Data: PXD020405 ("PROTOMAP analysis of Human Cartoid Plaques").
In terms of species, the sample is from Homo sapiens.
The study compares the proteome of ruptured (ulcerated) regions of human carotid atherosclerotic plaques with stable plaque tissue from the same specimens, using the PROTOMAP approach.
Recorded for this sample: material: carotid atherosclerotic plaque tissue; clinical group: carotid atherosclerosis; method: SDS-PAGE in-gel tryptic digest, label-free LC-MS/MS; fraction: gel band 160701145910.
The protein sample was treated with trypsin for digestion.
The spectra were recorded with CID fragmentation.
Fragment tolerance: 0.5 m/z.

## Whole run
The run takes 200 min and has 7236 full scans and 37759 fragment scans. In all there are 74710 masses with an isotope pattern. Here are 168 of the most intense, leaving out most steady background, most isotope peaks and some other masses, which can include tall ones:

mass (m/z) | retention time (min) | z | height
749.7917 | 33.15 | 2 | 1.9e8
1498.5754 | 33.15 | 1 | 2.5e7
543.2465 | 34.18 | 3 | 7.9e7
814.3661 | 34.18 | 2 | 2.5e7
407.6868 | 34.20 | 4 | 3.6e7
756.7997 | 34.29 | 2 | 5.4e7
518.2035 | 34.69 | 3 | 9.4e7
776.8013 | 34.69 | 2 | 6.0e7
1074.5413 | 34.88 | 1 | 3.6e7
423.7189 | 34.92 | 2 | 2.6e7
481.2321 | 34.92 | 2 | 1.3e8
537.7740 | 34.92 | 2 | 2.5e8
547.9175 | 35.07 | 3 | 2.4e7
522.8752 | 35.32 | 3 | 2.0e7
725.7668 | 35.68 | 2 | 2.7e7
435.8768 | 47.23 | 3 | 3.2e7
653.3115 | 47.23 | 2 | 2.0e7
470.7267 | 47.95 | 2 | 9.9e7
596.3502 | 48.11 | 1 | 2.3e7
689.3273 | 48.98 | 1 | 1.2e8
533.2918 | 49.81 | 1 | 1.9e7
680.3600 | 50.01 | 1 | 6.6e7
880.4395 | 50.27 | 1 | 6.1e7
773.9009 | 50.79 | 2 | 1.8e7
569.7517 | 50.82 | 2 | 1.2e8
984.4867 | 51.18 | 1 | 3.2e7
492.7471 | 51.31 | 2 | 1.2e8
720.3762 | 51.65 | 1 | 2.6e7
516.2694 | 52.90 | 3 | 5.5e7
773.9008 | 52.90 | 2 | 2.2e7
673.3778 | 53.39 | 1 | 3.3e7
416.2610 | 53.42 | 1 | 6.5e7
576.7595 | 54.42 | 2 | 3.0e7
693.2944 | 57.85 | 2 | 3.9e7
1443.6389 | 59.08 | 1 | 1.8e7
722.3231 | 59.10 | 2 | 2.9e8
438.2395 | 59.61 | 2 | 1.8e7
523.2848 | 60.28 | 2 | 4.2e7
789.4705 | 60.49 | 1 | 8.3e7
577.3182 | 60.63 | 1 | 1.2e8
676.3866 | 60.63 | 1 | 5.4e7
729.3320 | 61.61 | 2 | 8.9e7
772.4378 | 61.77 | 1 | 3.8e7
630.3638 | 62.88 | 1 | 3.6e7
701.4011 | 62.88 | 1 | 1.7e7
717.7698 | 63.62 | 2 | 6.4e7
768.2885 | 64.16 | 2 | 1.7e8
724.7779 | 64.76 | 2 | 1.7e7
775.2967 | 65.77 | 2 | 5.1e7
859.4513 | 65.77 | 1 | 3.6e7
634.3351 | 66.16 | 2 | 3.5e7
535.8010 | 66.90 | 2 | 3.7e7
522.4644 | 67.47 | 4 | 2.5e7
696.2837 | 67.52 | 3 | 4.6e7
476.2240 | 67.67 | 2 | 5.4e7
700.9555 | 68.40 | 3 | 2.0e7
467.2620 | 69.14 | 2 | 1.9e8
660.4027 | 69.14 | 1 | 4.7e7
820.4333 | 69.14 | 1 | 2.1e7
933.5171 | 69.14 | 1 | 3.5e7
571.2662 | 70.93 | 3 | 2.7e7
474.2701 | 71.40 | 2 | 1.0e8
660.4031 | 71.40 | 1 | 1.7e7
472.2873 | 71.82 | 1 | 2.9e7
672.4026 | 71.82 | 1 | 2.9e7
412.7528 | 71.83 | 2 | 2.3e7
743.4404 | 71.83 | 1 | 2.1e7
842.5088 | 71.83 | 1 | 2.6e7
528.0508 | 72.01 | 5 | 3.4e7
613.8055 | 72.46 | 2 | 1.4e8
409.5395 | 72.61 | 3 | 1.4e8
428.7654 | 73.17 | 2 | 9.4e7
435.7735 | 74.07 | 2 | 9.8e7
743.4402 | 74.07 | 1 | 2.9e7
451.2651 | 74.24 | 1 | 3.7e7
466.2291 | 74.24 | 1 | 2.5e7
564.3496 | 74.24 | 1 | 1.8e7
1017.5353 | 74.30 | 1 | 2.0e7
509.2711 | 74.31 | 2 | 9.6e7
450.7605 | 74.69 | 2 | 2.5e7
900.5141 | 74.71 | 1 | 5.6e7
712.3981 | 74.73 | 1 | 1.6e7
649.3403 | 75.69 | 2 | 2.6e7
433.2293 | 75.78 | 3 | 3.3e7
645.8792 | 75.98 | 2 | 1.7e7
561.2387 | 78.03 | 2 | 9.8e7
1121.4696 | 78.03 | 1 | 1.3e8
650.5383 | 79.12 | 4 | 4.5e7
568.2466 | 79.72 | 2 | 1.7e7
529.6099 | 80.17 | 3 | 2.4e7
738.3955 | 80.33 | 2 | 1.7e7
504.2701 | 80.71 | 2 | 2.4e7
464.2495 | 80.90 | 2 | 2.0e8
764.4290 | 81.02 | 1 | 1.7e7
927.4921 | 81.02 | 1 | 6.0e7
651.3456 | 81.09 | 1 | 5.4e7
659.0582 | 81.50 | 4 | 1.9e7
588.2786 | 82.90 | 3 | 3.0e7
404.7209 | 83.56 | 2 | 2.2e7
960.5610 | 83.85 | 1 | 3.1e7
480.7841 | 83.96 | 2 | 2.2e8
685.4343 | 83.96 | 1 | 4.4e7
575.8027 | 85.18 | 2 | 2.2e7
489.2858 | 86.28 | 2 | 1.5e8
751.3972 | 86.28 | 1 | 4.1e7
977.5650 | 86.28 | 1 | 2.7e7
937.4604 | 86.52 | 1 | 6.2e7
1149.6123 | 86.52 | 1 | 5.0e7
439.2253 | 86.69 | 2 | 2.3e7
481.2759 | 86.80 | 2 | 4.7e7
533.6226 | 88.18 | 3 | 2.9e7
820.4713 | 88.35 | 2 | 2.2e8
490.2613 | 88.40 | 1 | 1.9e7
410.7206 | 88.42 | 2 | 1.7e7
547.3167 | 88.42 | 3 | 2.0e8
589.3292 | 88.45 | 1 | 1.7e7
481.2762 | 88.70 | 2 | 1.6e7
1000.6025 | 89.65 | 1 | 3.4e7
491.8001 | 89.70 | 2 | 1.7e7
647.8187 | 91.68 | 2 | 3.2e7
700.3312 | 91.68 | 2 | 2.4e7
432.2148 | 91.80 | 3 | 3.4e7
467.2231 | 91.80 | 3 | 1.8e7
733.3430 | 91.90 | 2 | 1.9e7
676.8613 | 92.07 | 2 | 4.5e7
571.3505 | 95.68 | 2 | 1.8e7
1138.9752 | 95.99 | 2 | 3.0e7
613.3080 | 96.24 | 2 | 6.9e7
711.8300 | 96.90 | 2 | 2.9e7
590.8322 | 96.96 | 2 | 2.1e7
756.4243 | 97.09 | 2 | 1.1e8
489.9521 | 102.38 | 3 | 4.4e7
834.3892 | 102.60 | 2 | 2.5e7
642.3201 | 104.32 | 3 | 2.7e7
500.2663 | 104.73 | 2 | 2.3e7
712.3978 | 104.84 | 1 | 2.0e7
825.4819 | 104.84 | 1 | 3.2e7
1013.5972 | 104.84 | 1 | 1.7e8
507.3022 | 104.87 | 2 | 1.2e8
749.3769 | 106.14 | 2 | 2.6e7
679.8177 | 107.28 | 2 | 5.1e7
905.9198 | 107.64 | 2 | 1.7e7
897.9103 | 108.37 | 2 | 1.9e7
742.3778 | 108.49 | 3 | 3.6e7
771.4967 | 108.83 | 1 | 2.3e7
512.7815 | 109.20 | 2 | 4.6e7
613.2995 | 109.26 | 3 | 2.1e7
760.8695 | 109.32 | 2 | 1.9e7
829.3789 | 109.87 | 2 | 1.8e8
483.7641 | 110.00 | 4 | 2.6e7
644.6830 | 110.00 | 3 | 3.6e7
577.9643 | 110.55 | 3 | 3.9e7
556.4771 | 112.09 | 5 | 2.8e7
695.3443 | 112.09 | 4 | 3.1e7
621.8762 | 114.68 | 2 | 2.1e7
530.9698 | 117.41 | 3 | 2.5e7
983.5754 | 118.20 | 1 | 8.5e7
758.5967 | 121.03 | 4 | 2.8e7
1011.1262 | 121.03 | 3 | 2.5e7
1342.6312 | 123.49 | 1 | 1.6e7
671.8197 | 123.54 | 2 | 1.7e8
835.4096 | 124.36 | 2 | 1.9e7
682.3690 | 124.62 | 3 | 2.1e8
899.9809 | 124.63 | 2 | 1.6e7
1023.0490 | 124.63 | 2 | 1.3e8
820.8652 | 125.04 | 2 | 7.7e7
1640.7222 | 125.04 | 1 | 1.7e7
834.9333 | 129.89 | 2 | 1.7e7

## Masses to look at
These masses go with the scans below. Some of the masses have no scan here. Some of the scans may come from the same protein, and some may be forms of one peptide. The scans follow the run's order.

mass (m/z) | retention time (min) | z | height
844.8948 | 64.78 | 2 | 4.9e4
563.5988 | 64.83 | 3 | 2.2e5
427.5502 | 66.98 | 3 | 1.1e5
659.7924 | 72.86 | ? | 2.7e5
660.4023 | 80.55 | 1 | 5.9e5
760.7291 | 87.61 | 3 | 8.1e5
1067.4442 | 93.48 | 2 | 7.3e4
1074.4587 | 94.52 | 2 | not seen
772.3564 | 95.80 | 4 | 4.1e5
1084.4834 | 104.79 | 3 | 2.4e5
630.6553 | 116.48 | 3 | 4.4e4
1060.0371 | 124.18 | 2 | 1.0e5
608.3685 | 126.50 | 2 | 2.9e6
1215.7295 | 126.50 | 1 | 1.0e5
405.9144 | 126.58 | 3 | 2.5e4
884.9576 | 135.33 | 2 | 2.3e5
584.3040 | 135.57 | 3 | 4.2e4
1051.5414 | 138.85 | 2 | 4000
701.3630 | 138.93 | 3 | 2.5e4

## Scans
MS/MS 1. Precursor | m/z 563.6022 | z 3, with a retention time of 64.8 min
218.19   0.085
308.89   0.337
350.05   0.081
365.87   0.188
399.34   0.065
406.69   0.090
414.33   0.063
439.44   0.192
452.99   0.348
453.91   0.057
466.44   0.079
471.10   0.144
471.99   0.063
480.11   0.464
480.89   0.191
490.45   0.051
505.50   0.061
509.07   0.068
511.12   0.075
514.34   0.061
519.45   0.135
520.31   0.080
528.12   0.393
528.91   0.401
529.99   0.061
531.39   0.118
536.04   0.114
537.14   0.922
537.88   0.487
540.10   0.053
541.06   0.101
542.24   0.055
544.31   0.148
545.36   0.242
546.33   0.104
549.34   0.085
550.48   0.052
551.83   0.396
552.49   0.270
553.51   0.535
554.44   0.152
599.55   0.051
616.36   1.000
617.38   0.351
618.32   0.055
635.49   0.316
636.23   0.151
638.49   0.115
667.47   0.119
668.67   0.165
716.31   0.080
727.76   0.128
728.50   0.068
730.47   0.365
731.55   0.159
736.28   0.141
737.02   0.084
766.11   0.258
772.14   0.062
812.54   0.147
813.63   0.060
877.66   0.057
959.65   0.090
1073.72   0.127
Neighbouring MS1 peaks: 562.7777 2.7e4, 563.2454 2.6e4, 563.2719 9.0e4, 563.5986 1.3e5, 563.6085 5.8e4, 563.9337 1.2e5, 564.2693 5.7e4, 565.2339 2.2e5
Identified fragments:
* 218.19 = y(2) +AK
* 519.45 = y(5) +DAD
* 616.36 = y(6) +P
* 308.89 = y(6)++
* 730.47 = y(7) +N
* 365.87 = y(7)++
* 877.66 = y(8) +F
* 439.44 = y(8)++
* 638.49 = y(12)++
* 716.31 = y(13)++ +R
* 766.11 = y(14)++ +V
* 414.33 = b(4)
* 812.54 = b(8)
* 406.69 = b(8)++
* 959.65 = b(9) +F
* 480.11 = b(9)++
* 1073.72 = b(10) +N
* 537.14 = b(10)++
* 736.28 = b(14)++
* 772.14 = b(15)++ +A
* 617.38 = y(6) 13C
* 731.55 = y(7) 13C
* 813.63 = b(8) 13C
Proposed sequence: GTVRPAN[Deamidated]DFNPDADAK 0.90

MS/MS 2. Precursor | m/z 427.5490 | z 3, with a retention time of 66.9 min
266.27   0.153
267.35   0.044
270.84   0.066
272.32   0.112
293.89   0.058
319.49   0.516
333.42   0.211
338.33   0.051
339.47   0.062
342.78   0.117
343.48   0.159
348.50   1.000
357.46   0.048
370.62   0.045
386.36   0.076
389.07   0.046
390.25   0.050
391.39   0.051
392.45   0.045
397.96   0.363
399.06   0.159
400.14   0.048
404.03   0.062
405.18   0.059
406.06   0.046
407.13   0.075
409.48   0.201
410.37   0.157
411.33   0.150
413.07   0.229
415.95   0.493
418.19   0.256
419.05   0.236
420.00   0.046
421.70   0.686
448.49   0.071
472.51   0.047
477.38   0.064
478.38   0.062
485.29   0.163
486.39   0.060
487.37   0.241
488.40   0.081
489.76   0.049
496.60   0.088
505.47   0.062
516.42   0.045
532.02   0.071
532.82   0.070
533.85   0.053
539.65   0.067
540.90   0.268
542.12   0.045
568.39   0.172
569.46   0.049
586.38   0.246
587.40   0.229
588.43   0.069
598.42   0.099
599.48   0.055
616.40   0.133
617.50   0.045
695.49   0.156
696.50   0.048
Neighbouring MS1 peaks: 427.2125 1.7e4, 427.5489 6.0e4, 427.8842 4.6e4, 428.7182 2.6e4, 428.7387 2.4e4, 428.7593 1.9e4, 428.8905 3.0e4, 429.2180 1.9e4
Identified fragments:
* 272.32 = y(2) +PR
* 386.36 = y(3) +N
* 487.37 = y(4) +T
* 598.42 = y(5) +E[Dehydrated]
* 695.49 = y(6) +P
* 348.50 = y(6)++
* 338.33 = b(3) +HSI
* 485.29 = b(4) +F
* 586.38 = b(5) +T
* 397.96 = b(7)++ +PE[Dehydrated]
* 568.39 = b(5)-H2O
* 333.42 = b(6)-H2O++
* 421.70 = p-H2O+++
* 486.39 = b(4) 13C
* 488.40 = y(4) 13C
* 569.46 = b(5)-H2O 13C
* 696.50 = y(6) 13C
Proposed sequence: HSIFTPE[Dehydrated]TNPR 0.70; else HSIFT[Dehydrated]PETNPR 0.05; else HSIFTPET[Dehydrated]NPR 0.05
Localization is not certain.

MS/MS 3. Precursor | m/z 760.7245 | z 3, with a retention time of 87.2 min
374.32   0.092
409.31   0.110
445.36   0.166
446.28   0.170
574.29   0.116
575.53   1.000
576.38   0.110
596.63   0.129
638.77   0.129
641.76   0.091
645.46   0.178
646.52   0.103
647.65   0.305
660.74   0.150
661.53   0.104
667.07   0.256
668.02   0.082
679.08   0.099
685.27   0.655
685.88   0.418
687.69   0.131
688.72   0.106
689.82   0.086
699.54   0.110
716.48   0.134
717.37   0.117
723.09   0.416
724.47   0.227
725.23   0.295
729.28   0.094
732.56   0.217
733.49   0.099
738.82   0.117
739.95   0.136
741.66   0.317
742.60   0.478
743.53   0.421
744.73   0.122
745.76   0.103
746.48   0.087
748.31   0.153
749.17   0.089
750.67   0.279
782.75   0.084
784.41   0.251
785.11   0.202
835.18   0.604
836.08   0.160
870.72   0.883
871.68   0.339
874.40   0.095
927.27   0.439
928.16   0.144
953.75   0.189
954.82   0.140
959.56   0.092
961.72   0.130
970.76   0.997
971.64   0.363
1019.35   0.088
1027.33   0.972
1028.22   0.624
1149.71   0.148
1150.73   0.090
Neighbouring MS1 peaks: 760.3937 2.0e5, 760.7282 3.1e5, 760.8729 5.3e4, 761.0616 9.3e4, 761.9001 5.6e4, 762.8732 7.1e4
Identified fragments:
* 374.32 = y(3) +QAR
* 687.69 = y(12)++
* 785.11 = y(14)++ +GH
* 835.18 = y(15)++ +T
* 870.72 = y(16)++ +A
* 927.27 = y(17)++ +L
* 970.76 = y(18)++ +S
* 647.65 = y(18)+++
* 1027.33 = y(19)++ +I
* 723.09 = y(20)+++ +L
* 596.63 = b(11)++
* 660.74 = b(12)++ +E
* 782.75 = b(15)++ +GGE
* 409.31 = b(4)-H2O
Proposed sequence: ILISLATGHREEGGEN[Deamidated]LDQAR 0.35; else ILISLATGHREEGGENLDQ[Deamidated]AR 0.10; else ILISLATGHREEGGENLDQAR isolated at M+1 0.05

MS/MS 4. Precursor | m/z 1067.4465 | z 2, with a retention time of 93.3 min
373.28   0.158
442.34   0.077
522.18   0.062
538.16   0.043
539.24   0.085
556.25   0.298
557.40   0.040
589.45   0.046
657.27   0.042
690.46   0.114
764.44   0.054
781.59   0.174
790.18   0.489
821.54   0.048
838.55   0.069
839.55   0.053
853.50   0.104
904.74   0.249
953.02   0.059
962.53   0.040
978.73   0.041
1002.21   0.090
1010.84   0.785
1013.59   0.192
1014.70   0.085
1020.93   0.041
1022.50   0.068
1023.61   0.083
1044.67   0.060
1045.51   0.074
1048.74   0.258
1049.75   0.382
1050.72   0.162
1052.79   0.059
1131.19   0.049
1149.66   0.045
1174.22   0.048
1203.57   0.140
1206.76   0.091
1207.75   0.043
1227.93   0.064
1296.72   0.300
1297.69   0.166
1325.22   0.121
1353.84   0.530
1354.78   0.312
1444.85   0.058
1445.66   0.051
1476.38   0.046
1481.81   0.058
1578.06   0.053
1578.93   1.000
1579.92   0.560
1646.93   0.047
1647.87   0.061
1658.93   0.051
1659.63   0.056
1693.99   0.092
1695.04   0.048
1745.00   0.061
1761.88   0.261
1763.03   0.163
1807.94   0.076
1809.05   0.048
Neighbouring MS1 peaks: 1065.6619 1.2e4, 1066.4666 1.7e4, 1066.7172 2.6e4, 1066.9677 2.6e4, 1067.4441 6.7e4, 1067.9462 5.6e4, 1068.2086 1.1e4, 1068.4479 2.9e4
Identified fragments:
* 373.28 = y(3) +PEK
* 589.45 = y(5) +TD
* 690.46 = y(6) +T
* 853.50 = y(7) +Y
* 1013.59 = y(8) +C[Carbamidomethyl]
* 1296.72 = y(10) +PW
* 1353.84 = y(11) +G
* 1481.81 = y(12) +Q
* 1578.93 = y(13) +P
* 790.18 = y(13)++
* 1693.99 = y(14) +D
* 1807.94 = y(15) +N
* 904.74 = y(15)++
* 1010.84 = y(17)++ +PD
* 556.25 = b(5)
* 781.59 = b(7) +PQ
* 838.55 = b(8) +G
* 1444.85 = b(12)
* 1646.93 = b(14) +TT
* 1761.88 = b(15) +D
* 538.16 = b(5)-H2O
* 539.24 = b(5)-NH3
* 764.44 = b(7)-NH3
* 821.54 = b(8)-NH3
* 1745.00 = b(15)-NH3
* 557.40 = b(5) 13C
* 1014.70 = y(8) 13C
* 1297.69 = y(10) 13C
* 1354.78 = y(11) 13C
* 1445.66 = b(12) 13C
* 1579.92 = y(13) 13C
* 1695.04 = y(14) 13C
* 1763.03 = b(15) 13C
* 1809.05 = y(15) 13C
Proposed sequence: NPDNDPQGPWC[Carbamidomethyl]YTTDPEK 0.99

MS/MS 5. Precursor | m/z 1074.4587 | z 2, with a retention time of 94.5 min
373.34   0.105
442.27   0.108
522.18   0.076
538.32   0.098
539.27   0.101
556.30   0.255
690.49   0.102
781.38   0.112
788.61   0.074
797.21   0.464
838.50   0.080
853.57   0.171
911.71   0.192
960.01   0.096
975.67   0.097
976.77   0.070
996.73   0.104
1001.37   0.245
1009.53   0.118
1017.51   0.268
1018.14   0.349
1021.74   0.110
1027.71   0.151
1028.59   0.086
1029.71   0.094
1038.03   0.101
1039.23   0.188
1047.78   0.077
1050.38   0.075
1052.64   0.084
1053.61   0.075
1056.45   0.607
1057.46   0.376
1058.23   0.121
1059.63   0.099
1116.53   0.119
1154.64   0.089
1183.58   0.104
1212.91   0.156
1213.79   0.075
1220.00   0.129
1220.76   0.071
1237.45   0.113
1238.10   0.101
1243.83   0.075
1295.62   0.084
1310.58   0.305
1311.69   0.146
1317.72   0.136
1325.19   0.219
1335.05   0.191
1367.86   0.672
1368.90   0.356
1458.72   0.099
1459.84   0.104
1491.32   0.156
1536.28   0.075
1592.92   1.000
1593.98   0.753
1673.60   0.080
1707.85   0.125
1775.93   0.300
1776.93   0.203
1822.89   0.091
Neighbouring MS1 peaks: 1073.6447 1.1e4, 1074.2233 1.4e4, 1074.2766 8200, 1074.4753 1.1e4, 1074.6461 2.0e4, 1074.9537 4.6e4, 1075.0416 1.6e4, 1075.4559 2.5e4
Relative to scan 4, the neutral mass is about 14.02 Da heavier. Recurring here: scan 4's b(5), b(7), b(8), y(3), y(6) and y(7). Shifted by that mass: that scan's b(12) to 1458.72, b(15) to 1775.93, y(8) to 1027.71, y(10) to 1310.58, y(11) to 1367.86.
Identified fragments:
* 373.34 = y(3) +PEK
* 690.49 = y(6) +TTD
* 853.57 = y(7) +Y
* 1027.71 = y(8) +C[Propionamide]
* 1310.58 = y(10) +PW
* 1367.86 = y(11) +G
* 1592.92 = y(13) +PQ
* 797.21 = y(13)++
* 1707.85 = y(14) +D
* 911.71 = y(15)++ +N
* 1017.51 = y(17)++ +PD
* 556.30 = b(5)
* 781.38 = b(7) +PQ
* 838.50 = b(8) +G
* 1295.62 = b(11) +PWC[Propionamide]
* 1458.72 = b(12) +Y
* 1775.93 = b(15) +TTD
* 1009.53 = y(8)-H2O
* 538.32 = b(5)-H2O
* 539.27 = b(5)-NH3
* 1028.59 = y(8) 13C
* 1311.69 = y(10) 13C
* 1368.90 = y(11) 13C
* 1459.84 = b(12) 13C
* 1593.98 = y(13) 13C
* 1776.93 = b(15) 13C
Proposed sequence: NPDNDPQGPWC[Propionamide]YTTDPEK 0.90

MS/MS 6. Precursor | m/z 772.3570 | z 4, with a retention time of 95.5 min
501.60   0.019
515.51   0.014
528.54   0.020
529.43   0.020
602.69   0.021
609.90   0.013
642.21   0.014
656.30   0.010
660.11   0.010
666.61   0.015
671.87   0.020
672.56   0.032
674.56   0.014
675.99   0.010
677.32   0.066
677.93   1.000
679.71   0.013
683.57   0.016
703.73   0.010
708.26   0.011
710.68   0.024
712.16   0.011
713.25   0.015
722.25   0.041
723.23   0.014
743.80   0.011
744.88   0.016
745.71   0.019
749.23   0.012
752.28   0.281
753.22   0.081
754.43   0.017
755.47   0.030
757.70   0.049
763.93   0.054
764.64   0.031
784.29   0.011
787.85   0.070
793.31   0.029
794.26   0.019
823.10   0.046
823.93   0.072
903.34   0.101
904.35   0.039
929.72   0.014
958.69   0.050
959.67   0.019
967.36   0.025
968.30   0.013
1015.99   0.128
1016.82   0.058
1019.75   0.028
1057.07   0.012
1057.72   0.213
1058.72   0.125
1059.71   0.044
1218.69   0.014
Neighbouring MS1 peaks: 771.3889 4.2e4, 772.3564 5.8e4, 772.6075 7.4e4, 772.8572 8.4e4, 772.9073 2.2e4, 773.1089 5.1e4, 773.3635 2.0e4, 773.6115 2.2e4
Identified fragments:
* 752.28 = y(13)++
* 823.10 = y(15)++ +AA
* 903.34 = y(16)++ +C[Carbamidomethyl]
* 1057.72 = b(8)
* 1058.72 = b(8) 13C
Proposed sequence: KLYDYC[Carbamidomethyl]DVPQC[Carbamidomethyl]AAPSFDC[Carbamidomethyl]GKPQVE[Methyl]PK 0.25; else KLYDYC[Carbamidomethyl]DVPQC[Carbamidomethyl]AAPSFDC[Carbamidomethyl]GK[Methyl]PQVEPK 0.05
Localization is not certain.

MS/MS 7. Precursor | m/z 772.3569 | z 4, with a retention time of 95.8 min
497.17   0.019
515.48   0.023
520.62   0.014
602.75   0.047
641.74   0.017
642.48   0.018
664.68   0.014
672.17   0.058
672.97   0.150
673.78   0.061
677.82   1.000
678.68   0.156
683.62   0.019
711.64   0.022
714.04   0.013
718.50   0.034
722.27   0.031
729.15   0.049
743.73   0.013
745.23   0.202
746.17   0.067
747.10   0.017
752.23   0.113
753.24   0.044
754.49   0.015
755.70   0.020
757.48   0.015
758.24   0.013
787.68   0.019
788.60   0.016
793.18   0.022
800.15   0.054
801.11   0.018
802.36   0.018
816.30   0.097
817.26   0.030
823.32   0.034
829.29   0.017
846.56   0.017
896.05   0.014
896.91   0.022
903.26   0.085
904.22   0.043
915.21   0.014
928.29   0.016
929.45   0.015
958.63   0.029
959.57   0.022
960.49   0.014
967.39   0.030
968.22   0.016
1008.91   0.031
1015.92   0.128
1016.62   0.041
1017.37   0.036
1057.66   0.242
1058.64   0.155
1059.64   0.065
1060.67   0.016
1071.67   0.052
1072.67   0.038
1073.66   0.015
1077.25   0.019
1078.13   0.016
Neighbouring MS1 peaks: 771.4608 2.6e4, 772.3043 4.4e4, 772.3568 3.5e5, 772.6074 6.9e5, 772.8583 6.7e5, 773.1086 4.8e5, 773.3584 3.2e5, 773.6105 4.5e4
Identified fragments:
* 745.23 = y(13)++
* 816.30 = y(15)++ +AA
* 903.26 = y(16)++ +C[Propionamide]
* 1015.92 = y(18)++ +PQ
* 677.82 = y(18)+++
* 1057.66 = b(8)
* 1058.64 = b(8) 13C
Proposed sequence: KLYDYC[Carbamidomethyl]DVPQC[Propionamide]AAPSFDC[Carbamidomethyl]GKPQVEPK 0.35

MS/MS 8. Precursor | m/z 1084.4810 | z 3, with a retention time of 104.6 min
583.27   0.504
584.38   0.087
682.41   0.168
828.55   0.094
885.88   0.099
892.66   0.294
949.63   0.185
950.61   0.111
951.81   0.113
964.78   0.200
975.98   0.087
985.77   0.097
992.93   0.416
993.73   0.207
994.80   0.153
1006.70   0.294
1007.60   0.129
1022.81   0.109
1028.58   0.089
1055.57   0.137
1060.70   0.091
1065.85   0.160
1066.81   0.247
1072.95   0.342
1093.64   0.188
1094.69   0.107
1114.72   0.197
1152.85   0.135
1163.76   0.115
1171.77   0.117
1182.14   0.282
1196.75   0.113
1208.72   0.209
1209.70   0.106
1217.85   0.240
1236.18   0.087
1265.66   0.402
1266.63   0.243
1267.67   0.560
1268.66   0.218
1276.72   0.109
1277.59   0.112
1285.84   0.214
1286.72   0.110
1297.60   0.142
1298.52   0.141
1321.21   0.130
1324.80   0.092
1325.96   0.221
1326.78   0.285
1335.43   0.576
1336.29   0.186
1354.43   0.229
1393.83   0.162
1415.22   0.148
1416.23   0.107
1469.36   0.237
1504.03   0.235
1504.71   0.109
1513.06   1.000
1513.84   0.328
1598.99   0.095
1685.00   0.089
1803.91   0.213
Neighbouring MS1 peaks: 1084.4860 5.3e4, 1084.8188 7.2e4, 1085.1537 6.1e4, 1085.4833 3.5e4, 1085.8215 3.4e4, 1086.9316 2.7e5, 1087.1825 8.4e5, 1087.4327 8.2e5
Identified fragments:
* 583.27 = y(4)
* 682.41 = y(5) +V
* 892.66 = y(7) +PL
* 949.63 = y(8) +G
* 1006.70 = y(9) +G
* 1093.64 = y(10) +S
* 1208.72 = y(11) +D
* 1265.66 = y(12) +G
* 1393.83 = y(13) +Q
* 964.78 = y(18)++
* 992.93 = y(19)++ +G
* 1028.58 = y(20)++ +A
* 1182.14 = y(23)++ +GHL
* 1217.85 = y(24)++ +A
* 1297.60 = y(25)++ +C[Carbamidomethyl]
* 1354.43 = y(26)++ +L
* 1469.36 = y(28)++ +TE
* 1513.06 = y(29)++ +S
* 1196.75 = b(11)
* 1267.67 = b(12) +A
* 1324.80 = b(13) +G
* 1685.00 = b(17)
* 1022.81 = b(20)++ +C[Propionamide]QG
* 1285.84 = b(26)++
* 1335.43 = b(27)++ +V
* 1415.22 = b(28)++ +C[Carbamidomethyl]
* 1114.72 = b(22)-H2O++
* 1171.77 = b(24)-H2O++
* 1276.72 = b(26)-H2O++
* 1055.57 = a(10)
* 584.38 = y(4) 13C
* 950.61 = y(8) 13C
* 1007.60 = y(9) 13C
* 1094.69 = y(10) 13C
* 1209.70 = y(11) 13C
* 1266.63 = y(12) 13C
* 1268.66 = b(12) 13C
Proposed sequence: VQSTELC[Carbamidomethyl]AGHLAGGTDSC[Propionamide]QGDSGGPLVC[Carbamidomethyl]FEK 0.85

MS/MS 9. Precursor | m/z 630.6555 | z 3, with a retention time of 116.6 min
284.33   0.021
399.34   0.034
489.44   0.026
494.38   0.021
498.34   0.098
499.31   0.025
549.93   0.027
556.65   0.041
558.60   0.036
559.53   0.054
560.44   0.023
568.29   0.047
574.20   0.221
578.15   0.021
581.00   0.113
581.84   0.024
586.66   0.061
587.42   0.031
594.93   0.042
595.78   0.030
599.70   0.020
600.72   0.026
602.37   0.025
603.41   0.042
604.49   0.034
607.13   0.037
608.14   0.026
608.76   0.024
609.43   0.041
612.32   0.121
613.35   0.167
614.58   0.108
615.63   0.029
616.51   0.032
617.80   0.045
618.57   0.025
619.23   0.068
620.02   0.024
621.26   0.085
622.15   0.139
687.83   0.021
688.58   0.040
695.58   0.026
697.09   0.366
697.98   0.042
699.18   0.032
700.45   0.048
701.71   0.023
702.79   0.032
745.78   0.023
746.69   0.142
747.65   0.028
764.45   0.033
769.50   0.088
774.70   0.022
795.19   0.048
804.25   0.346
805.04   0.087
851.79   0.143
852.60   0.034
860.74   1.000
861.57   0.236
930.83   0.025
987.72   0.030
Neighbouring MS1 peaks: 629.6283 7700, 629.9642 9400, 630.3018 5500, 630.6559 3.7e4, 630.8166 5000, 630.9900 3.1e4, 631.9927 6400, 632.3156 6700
Identified fragments:
* 489.44 = y(5)
* 700.45 = y(8) +AS[Dehydrated]A
* 494.38 = y(11)++ +GTE
* 697.09 = y(14)++ +FEE
* 746.69 = y(15)++ +V
* 804.25 = y(16)++ +D
* 860.74 = y(17)++ +L
* 284.33 = b(3) +AVL
* 399.34 = b(4) +D
* 498.34 = b(5) +V
* 612.32 = y(7)-NH3
* 622.15 = b(12)-H2O++
* 851.79 = y(17)-H2O++ or y(17)-NH3++
* 499.31 = b(5) 13C
Proposed sequence: AVLDVFEEGTEAS[Dehydrated]AATAVK 0.35; else AVLDVFEEGT[Dehydrated]EASAATAVK 0.25; else AVLDVFEEGTE[Dehydrated]ASAATAVK 0.15; else AVLDVFEEGTEASAAT[Dehydrated]AVK 0.05
Localization is not certain.

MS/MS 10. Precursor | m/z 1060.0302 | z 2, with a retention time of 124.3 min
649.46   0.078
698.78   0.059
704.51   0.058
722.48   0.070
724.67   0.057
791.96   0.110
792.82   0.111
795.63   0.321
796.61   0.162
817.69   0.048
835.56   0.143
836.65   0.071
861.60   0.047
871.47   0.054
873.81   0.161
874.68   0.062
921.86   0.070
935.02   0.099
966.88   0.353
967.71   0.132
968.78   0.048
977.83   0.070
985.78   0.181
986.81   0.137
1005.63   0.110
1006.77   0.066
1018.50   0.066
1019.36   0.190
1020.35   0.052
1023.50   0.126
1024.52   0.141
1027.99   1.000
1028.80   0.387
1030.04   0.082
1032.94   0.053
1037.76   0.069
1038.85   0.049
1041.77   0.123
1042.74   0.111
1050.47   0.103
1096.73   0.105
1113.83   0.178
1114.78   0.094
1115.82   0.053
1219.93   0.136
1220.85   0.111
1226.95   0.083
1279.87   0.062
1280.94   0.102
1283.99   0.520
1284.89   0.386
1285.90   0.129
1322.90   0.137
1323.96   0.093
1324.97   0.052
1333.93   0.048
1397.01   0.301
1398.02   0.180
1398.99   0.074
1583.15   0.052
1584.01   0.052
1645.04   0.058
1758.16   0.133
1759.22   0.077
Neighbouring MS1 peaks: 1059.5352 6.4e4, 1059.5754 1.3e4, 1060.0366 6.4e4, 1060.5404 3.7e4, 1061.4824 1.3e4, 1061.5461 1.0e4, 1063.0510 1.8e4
Identified fragments:
* 724.67 = y(6)
* 985.78 = y(8) +NM[Oxidation]
* 1113.83 = y(9) +Q
* 1226.95 = y(10) +L
* 1283.99 = y(11) +G
* 1397.01 = y(12) +L
* 1583.15 = y(13) +W
* 873.81 = y(14)++ +Y
* 966.88 = y(16)++ +GE
* 1024.52 = y(17)++ +D
* 722.48 = b(6)
* 835.56 = b(7) +L
* 1005.63 = b(9) +GL
* 1645.04 = b(14)
* 1758.16 = b(15) +L
* 1096.73 = y(9)-NH3
* 704.51 = b(6)-H2O
* 817.69 = b(7)-H2O
* 836.65 = b(7) 13C
* 986.81 = y(8) 13C
* 1006.77 = b(9) 13C
* 1114.78 = y(9) 13C
* 1284.89 = y(11) 13C
* 1398.02 = y(12) 13C
* 1584.01 = y(13) 13C
* 1759.22 = b(15) 13C
Proposed sequence: ADGEYWLGLQNM[Oxidation]HLLTLK isolated at M+1 0.45; else ADGEYWLGLQ[Deamidated]NM[Oxidation]HLLTLK 0.25; else ADGEYWLGLQN[Deamidated]M[Oxidation]HLLTLK 0.15

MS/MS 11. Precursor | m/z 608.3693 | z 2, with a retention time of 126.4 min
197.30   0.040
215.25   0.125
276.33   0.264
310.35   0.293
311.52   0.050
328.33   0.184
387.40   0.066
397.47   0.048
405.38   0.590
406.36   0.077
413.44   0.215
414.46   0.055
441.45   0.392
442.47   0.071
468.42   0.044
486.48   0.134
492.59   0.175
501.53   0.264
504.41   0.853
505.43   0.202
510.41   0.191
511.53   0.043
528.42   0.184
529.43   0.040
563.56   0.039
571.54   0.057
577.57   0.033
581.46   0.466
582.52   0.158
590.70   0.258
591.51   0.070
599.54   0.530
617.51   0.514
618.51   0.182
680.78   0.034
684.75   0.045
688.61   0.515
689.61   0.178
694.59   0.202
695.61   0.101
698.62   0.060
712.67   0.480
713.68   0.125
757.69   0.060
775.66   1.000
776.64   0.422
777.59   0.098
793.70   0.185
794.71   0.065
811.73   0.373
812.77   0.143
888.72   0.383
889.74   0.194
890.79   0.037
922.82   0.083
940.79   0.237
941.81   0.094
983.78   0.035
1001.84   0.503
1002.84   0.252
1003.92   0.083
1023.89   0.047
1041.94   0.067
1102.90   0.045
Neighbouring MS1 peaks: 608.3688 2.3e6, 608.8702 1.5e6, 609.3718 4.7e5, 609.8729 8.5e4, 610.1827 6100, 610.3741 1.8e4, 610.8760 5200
Identified fragments:
* 276.33 = y(2) +TR
* 405.38 = y(3) +E
* 504.41 = y(4) +V
* 617.51 = y(5) +L
* 688.61 = y(6) +A
* 775.66 = y(7) +S
* 888.72 = y(8) +L
* 1001.84 = y(9) +L
* 501.53 = y(9)++
* 1102.90 = y(10) +T
* 215.25 = b(2) +IT
* 328.33 = b(3) +L
* 441.45 = b(4) +L
* 528.42 = b(5) +S
* 712.67 = b(7) +AL
* 811.73 = b(8) +V
* 940.79 = b(9) +E
* 1041.94 = b(10) +T
* 387.40 = y(3)-H2O
* 486.48 = y(4)-H2O
* 757.69 = y(7)-H2O
* 983.78 = y(9)-H2O
* 492.59 = y(9)-H2O++
* 197.30 = b(2)-H2O
* 310.35 = b(3)-H2O
* 581.46 = b(6)-H2O
* 694.59 = b(7)-H2O
* 793.70 = b(8)-H2O
* 922.82 = b(9)-H2O
* 1023.89 = b(10)-H2O
* 413.44 = a(4)
* 571.54 = a(6)
* 684.75 = a(7)
* 406.36 = y(3) 13C
* 442.47 = b(4) 13C
* 505.43 = y(4) 13C
* 529.43 = b(5) 13C
* 582.52 = b(6)-H2O 13C
* 618.51 = y(5) 13C
* 689.61 = y(6) 13C
* 695.61 = b(7)-H2O 13C
* 713.68 = b(7) 13C
* 776.64 = y(7) 13C
* 812.77 = b(8) 13C
* 889.74 = y(8) 13C
* 941.81 = b(9) 13C
* 1002.84 = y(9) 13C
Proposed sequence: ITLLSALVETR 0.99

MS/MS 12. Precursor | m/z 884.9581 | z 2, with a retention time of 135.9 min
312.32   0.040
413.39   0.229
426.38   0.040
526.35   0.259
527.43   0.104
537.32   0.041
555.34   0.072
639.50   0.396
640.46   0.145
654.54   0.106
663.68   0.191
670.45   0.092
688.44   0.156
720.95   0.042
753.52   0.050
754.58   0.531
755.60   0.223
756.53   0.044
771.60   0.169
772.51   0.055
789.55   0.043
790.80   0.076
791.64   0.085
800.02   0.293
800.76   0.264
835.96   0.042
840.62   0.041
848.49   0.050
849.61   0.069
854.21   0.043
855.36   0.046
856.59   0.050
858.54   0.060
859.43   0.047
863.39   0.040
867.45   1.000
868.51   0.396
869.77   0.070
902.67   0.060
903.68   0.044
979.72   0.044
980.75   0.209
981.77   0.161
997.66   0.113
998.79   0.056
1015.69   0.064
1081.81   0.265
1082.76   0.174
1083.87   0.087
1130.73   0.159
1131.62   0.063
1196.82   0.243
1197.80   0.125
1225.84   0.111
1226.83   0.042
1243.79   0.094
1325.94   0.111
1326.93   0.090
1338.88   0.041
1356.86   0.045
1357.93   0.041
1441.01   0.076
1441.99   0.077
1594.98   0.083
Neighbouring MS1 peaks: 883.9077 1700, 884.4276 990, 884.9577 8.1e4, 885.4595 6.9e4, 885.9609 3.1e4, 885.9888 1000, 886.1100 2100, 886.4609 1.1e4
Identified fragments:
* 312.32 = y(2) +HR
* 413.39 = y(3) +T
* 526.35 = y(4) +I
* 639.50 = y(5) +I
* 754.58 = y(6) +D
* 867.45 = y(7) +I
* 980.75 = y(8) +I
* 1081.81 = y(9) +T
* 1196.82 = y(10) +D
* 1325.94 = y(11) +E
* 663.68 = y(11)++
* 1441.01 = y(12) +D
* 720.95 = y(12)++
* 800.02 = y(14)++ +GT
* 856.59 = y(15)++ +L
* 688.44 = b(7)
* 789.55 = b(8) +T
* 902.67 = b(9) +I
* 1015.69 = b(10) +I
* 1130.73 = b(11) +D
* 1243.79 = b(12) +I
* 1356.86 = b(13) +I
* 1594.98 = b(15) +TH
* 849.61 = y(7)-H2O
* 654.54 = y(11)-H2O++
* 426.38 = b(5)-H2O
* 555.34 = b(6)-H2O
* 670.45 = b(7)-H2O
* 997.66 = b(10)-H2O
* 1225.84 = b(12)-H2O
* 1338.88 = b(13)-H2O
* 771.60 = y(13)++ or b(8)-H2O
* 527.43 = y(4) 13C
* 640.46 = y(5) 13C
* 755.60 = y(6) 13C
* 868.51 = y(7) 13C
* 903.68 = b(9) 13C
* 981.77 = y(8) 13C
* 998.79 = b(10)-H2O 13C
* 1082.76 = y(9) 13C
* 1131.62 = b(11) 13C
* 1197.80 = y(10) 13C
* 1226.83 = b(12)-H2O 13C
* 1326.93 = y(11) 13C
* 1357.93 = b(13) 13C
* 1441.99 = y(12) 13C
Proposed sequence: GLGTDEDTIIDIITHR 0.99

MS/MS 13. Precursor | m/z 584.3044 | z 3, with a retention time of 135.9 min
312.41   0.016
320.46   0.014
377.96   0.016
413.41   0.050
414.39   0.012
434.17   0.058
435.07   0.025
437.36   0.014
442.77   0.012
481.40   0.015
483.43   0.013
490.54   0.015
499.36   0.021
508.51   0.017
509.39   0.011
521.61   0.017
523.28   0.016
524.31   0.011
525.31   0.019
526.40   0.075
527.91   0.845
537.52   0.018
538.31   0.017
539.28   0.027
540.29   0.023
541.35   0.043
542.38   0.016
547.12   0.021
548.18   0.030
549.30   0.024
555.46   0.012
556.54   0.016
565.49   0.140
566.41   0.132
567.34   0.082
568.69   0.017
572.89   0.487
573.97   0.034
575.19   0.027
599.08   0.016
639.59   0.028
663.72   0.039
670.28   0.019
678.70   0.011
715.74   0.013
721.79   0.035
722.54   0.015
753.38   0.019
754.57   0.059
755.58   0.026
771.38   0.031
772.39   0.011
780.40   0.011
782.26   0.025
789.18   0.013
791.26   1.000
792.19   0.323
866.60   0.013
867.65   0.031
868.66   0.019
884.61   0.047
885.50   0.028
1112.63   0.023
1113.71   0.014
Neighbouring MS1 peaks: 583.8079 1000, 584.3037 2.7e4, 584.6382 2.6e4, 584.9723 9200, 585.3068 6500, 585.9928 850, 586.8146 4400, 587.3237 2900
Identified fragments:
* 413.41 = y(3) +THR
* 526.40 = y(4) +I
* 639.59 = y(5) +I
* 754.57 = y(6) +D
* 867.65 = y(7) +I
* 541.35 = y(9)++ +TI
* 663.72 = y(11)++ +ED
* 791.26 = y(14)++ +GT[Dehydrated]D
* 527.91 = y(14)+++
* 565.49 = y(15)+++ +L
* 771.38 = b(8)
* 884.61 = b(9) +I
* 499.36 = b(10)++ +I
* 1112.63 = b(11) +D
* 414.39 = y(3) 13C
* 755.58 = y(6) 13C
* 772.39 = b(8) 13C
* 868.66 = y(7) 13C
* 885.50 = b(9) 13C
* 1113.71 = b(11) 13C
Proposed sequence: GLGT[Dehydrated]DEDTIIDIITHR 0.45; else GLGTD[Dehydrated]EDTIIDIITHR 0.30; else GLGTDE[Dehydrated]DTIIDIITHR 0.10
Localization is not certain.

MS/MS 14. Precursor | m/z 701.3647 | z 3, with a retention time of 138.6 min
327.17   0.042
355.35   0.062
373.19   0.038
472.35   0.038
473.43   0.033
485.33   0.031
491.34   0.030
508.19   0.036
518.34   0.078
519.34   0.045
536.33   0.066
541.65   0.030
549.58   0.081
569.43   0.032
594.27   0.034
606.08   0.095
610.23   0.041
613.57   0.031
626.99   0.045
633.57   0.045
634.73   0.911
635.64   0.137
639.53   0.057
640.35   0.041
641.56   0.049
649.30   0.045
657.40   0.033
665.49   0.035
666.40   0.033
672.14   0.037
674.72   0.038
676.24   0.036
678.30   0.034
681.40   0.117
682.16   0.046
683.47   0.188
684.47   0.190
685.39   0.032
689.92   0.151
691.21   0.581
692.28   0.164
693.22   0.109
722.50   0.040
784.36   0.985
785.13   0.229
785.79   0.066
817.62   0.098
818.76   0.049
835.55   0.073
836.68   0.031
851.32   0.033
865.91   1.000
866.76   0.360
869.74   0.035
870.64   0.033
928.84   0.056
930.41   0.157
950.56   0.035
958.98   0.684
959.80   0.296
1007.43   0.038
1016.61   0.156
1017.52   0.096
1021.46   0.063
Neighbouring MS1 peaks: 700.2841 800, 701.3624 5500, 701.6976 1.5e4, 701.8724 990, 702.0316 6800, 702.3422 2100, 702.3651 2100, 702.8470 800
Identified fragments:
* 549.58 = y(9)++
* 606.08 = y(10)++ +L
* 634.73 = y(11)++ +G
* 691.21 = y(12)++ +L
* 784.36 = y(13)++ +W
* 865.91 = y(14)++ +Y
* 930.41 = y(15)++ +E
* 958.98 = y(16)++ +G
* 373.19 = b(4)
* 536.33 = b(5) +Y
* 689.92 = b(12)++
* 569.43 = y(5)-H2O
Proposed sequence: ADGEYWLGLQNMHLLTLK 0.99

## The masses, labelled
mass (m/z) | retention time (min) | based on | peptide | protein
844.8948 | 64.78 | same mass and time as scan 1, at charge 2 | GTVRPAN[Deamidated]DFNPDADAK | ANXA6
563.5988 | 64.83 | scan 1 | GTVRPAN[Deamidated]DFNPDADAK | ANXA6
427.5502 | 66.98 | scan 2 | HSIFTPE[Dehydrated]TNPR (uncertain) | PLG, if the peptide is right
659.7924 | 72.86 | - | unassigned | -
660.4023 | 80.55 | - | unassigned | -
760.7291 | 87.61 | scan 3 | ILISLATGHREEGGEN[Deamidated]LDQAR (only a guess) | ANXA6, if the peptide is right
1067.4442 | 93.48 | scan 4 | NPDNDPQGPWC[Carbamidomethyl]YTTDPEK | PLG
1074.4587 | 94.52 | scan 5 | NPDNDPQGPWC[Propionamide]YTTDPEK | PLG
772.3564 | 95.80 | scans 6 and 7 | KLYDYC[Carbamidomethyl]DVPQC[Propionamide]AAPSFDC[Carbamidomethyl]GKPQVEPK (only a guess) | PLG, if the peptide is right
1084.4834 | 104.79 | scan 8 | VQSTELC[Carbamidomethyl]AGHLAGGTDSC[Propionamide]QGDSGGPLVC[Carbamidomethyl]FEK | PLG
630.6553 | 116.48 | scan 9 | AVLDVFEEGTEAS[Dehydrated]AATAVK (site uncertain) | SERPINA3
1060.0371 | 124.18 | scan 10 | ADGEYWLGLQNM[Oxidation]HLLTLK isolated at M+1 (modification uncertain) | MFAP4
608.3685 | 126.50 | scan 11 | ITLLSALVETR | SERPINA3
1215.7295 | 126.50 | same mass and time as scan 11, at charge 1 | ITLLSALVETR | SERPINA3
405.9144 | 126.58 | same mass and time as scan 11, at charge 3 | ITLLSALVETR | SERPINA3
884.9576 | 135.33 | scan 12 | GLGTDEDTIIDIITHR | ANXA6
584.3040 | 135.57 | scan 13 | GLGT[Dehydrated]DEDTIIDIITHR (site uncertain) | ANXA6
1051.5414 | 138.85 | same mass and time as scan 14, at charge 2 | ADGEYWLGLQNMHLLTLK | MFAP4
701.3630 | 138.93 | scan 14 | ADGEYWLGLQNMHLLTLK | MFAP4

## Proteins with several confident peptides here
- Scans 1, 12 and 13: 2 peptides of Annexin A6 (ANXA6, P08133). These scans cover residues 355-370 and 378-393 of its 673 residues. Scan 3 may belong here too.
- Scans 4, 5 and 8: 2 peptides of Plasminogen (PLG, P00747). These scans cover residues 154-171 and 739-769 of its 810 residues. Scans 2, 6 and 7 may belong here too.
- Scans 9 and 11: 2 peptides of Alpha-1-antichymotrypsin (SERPINA3, P01011). These scans cover residues 361-390 of its 423 residues.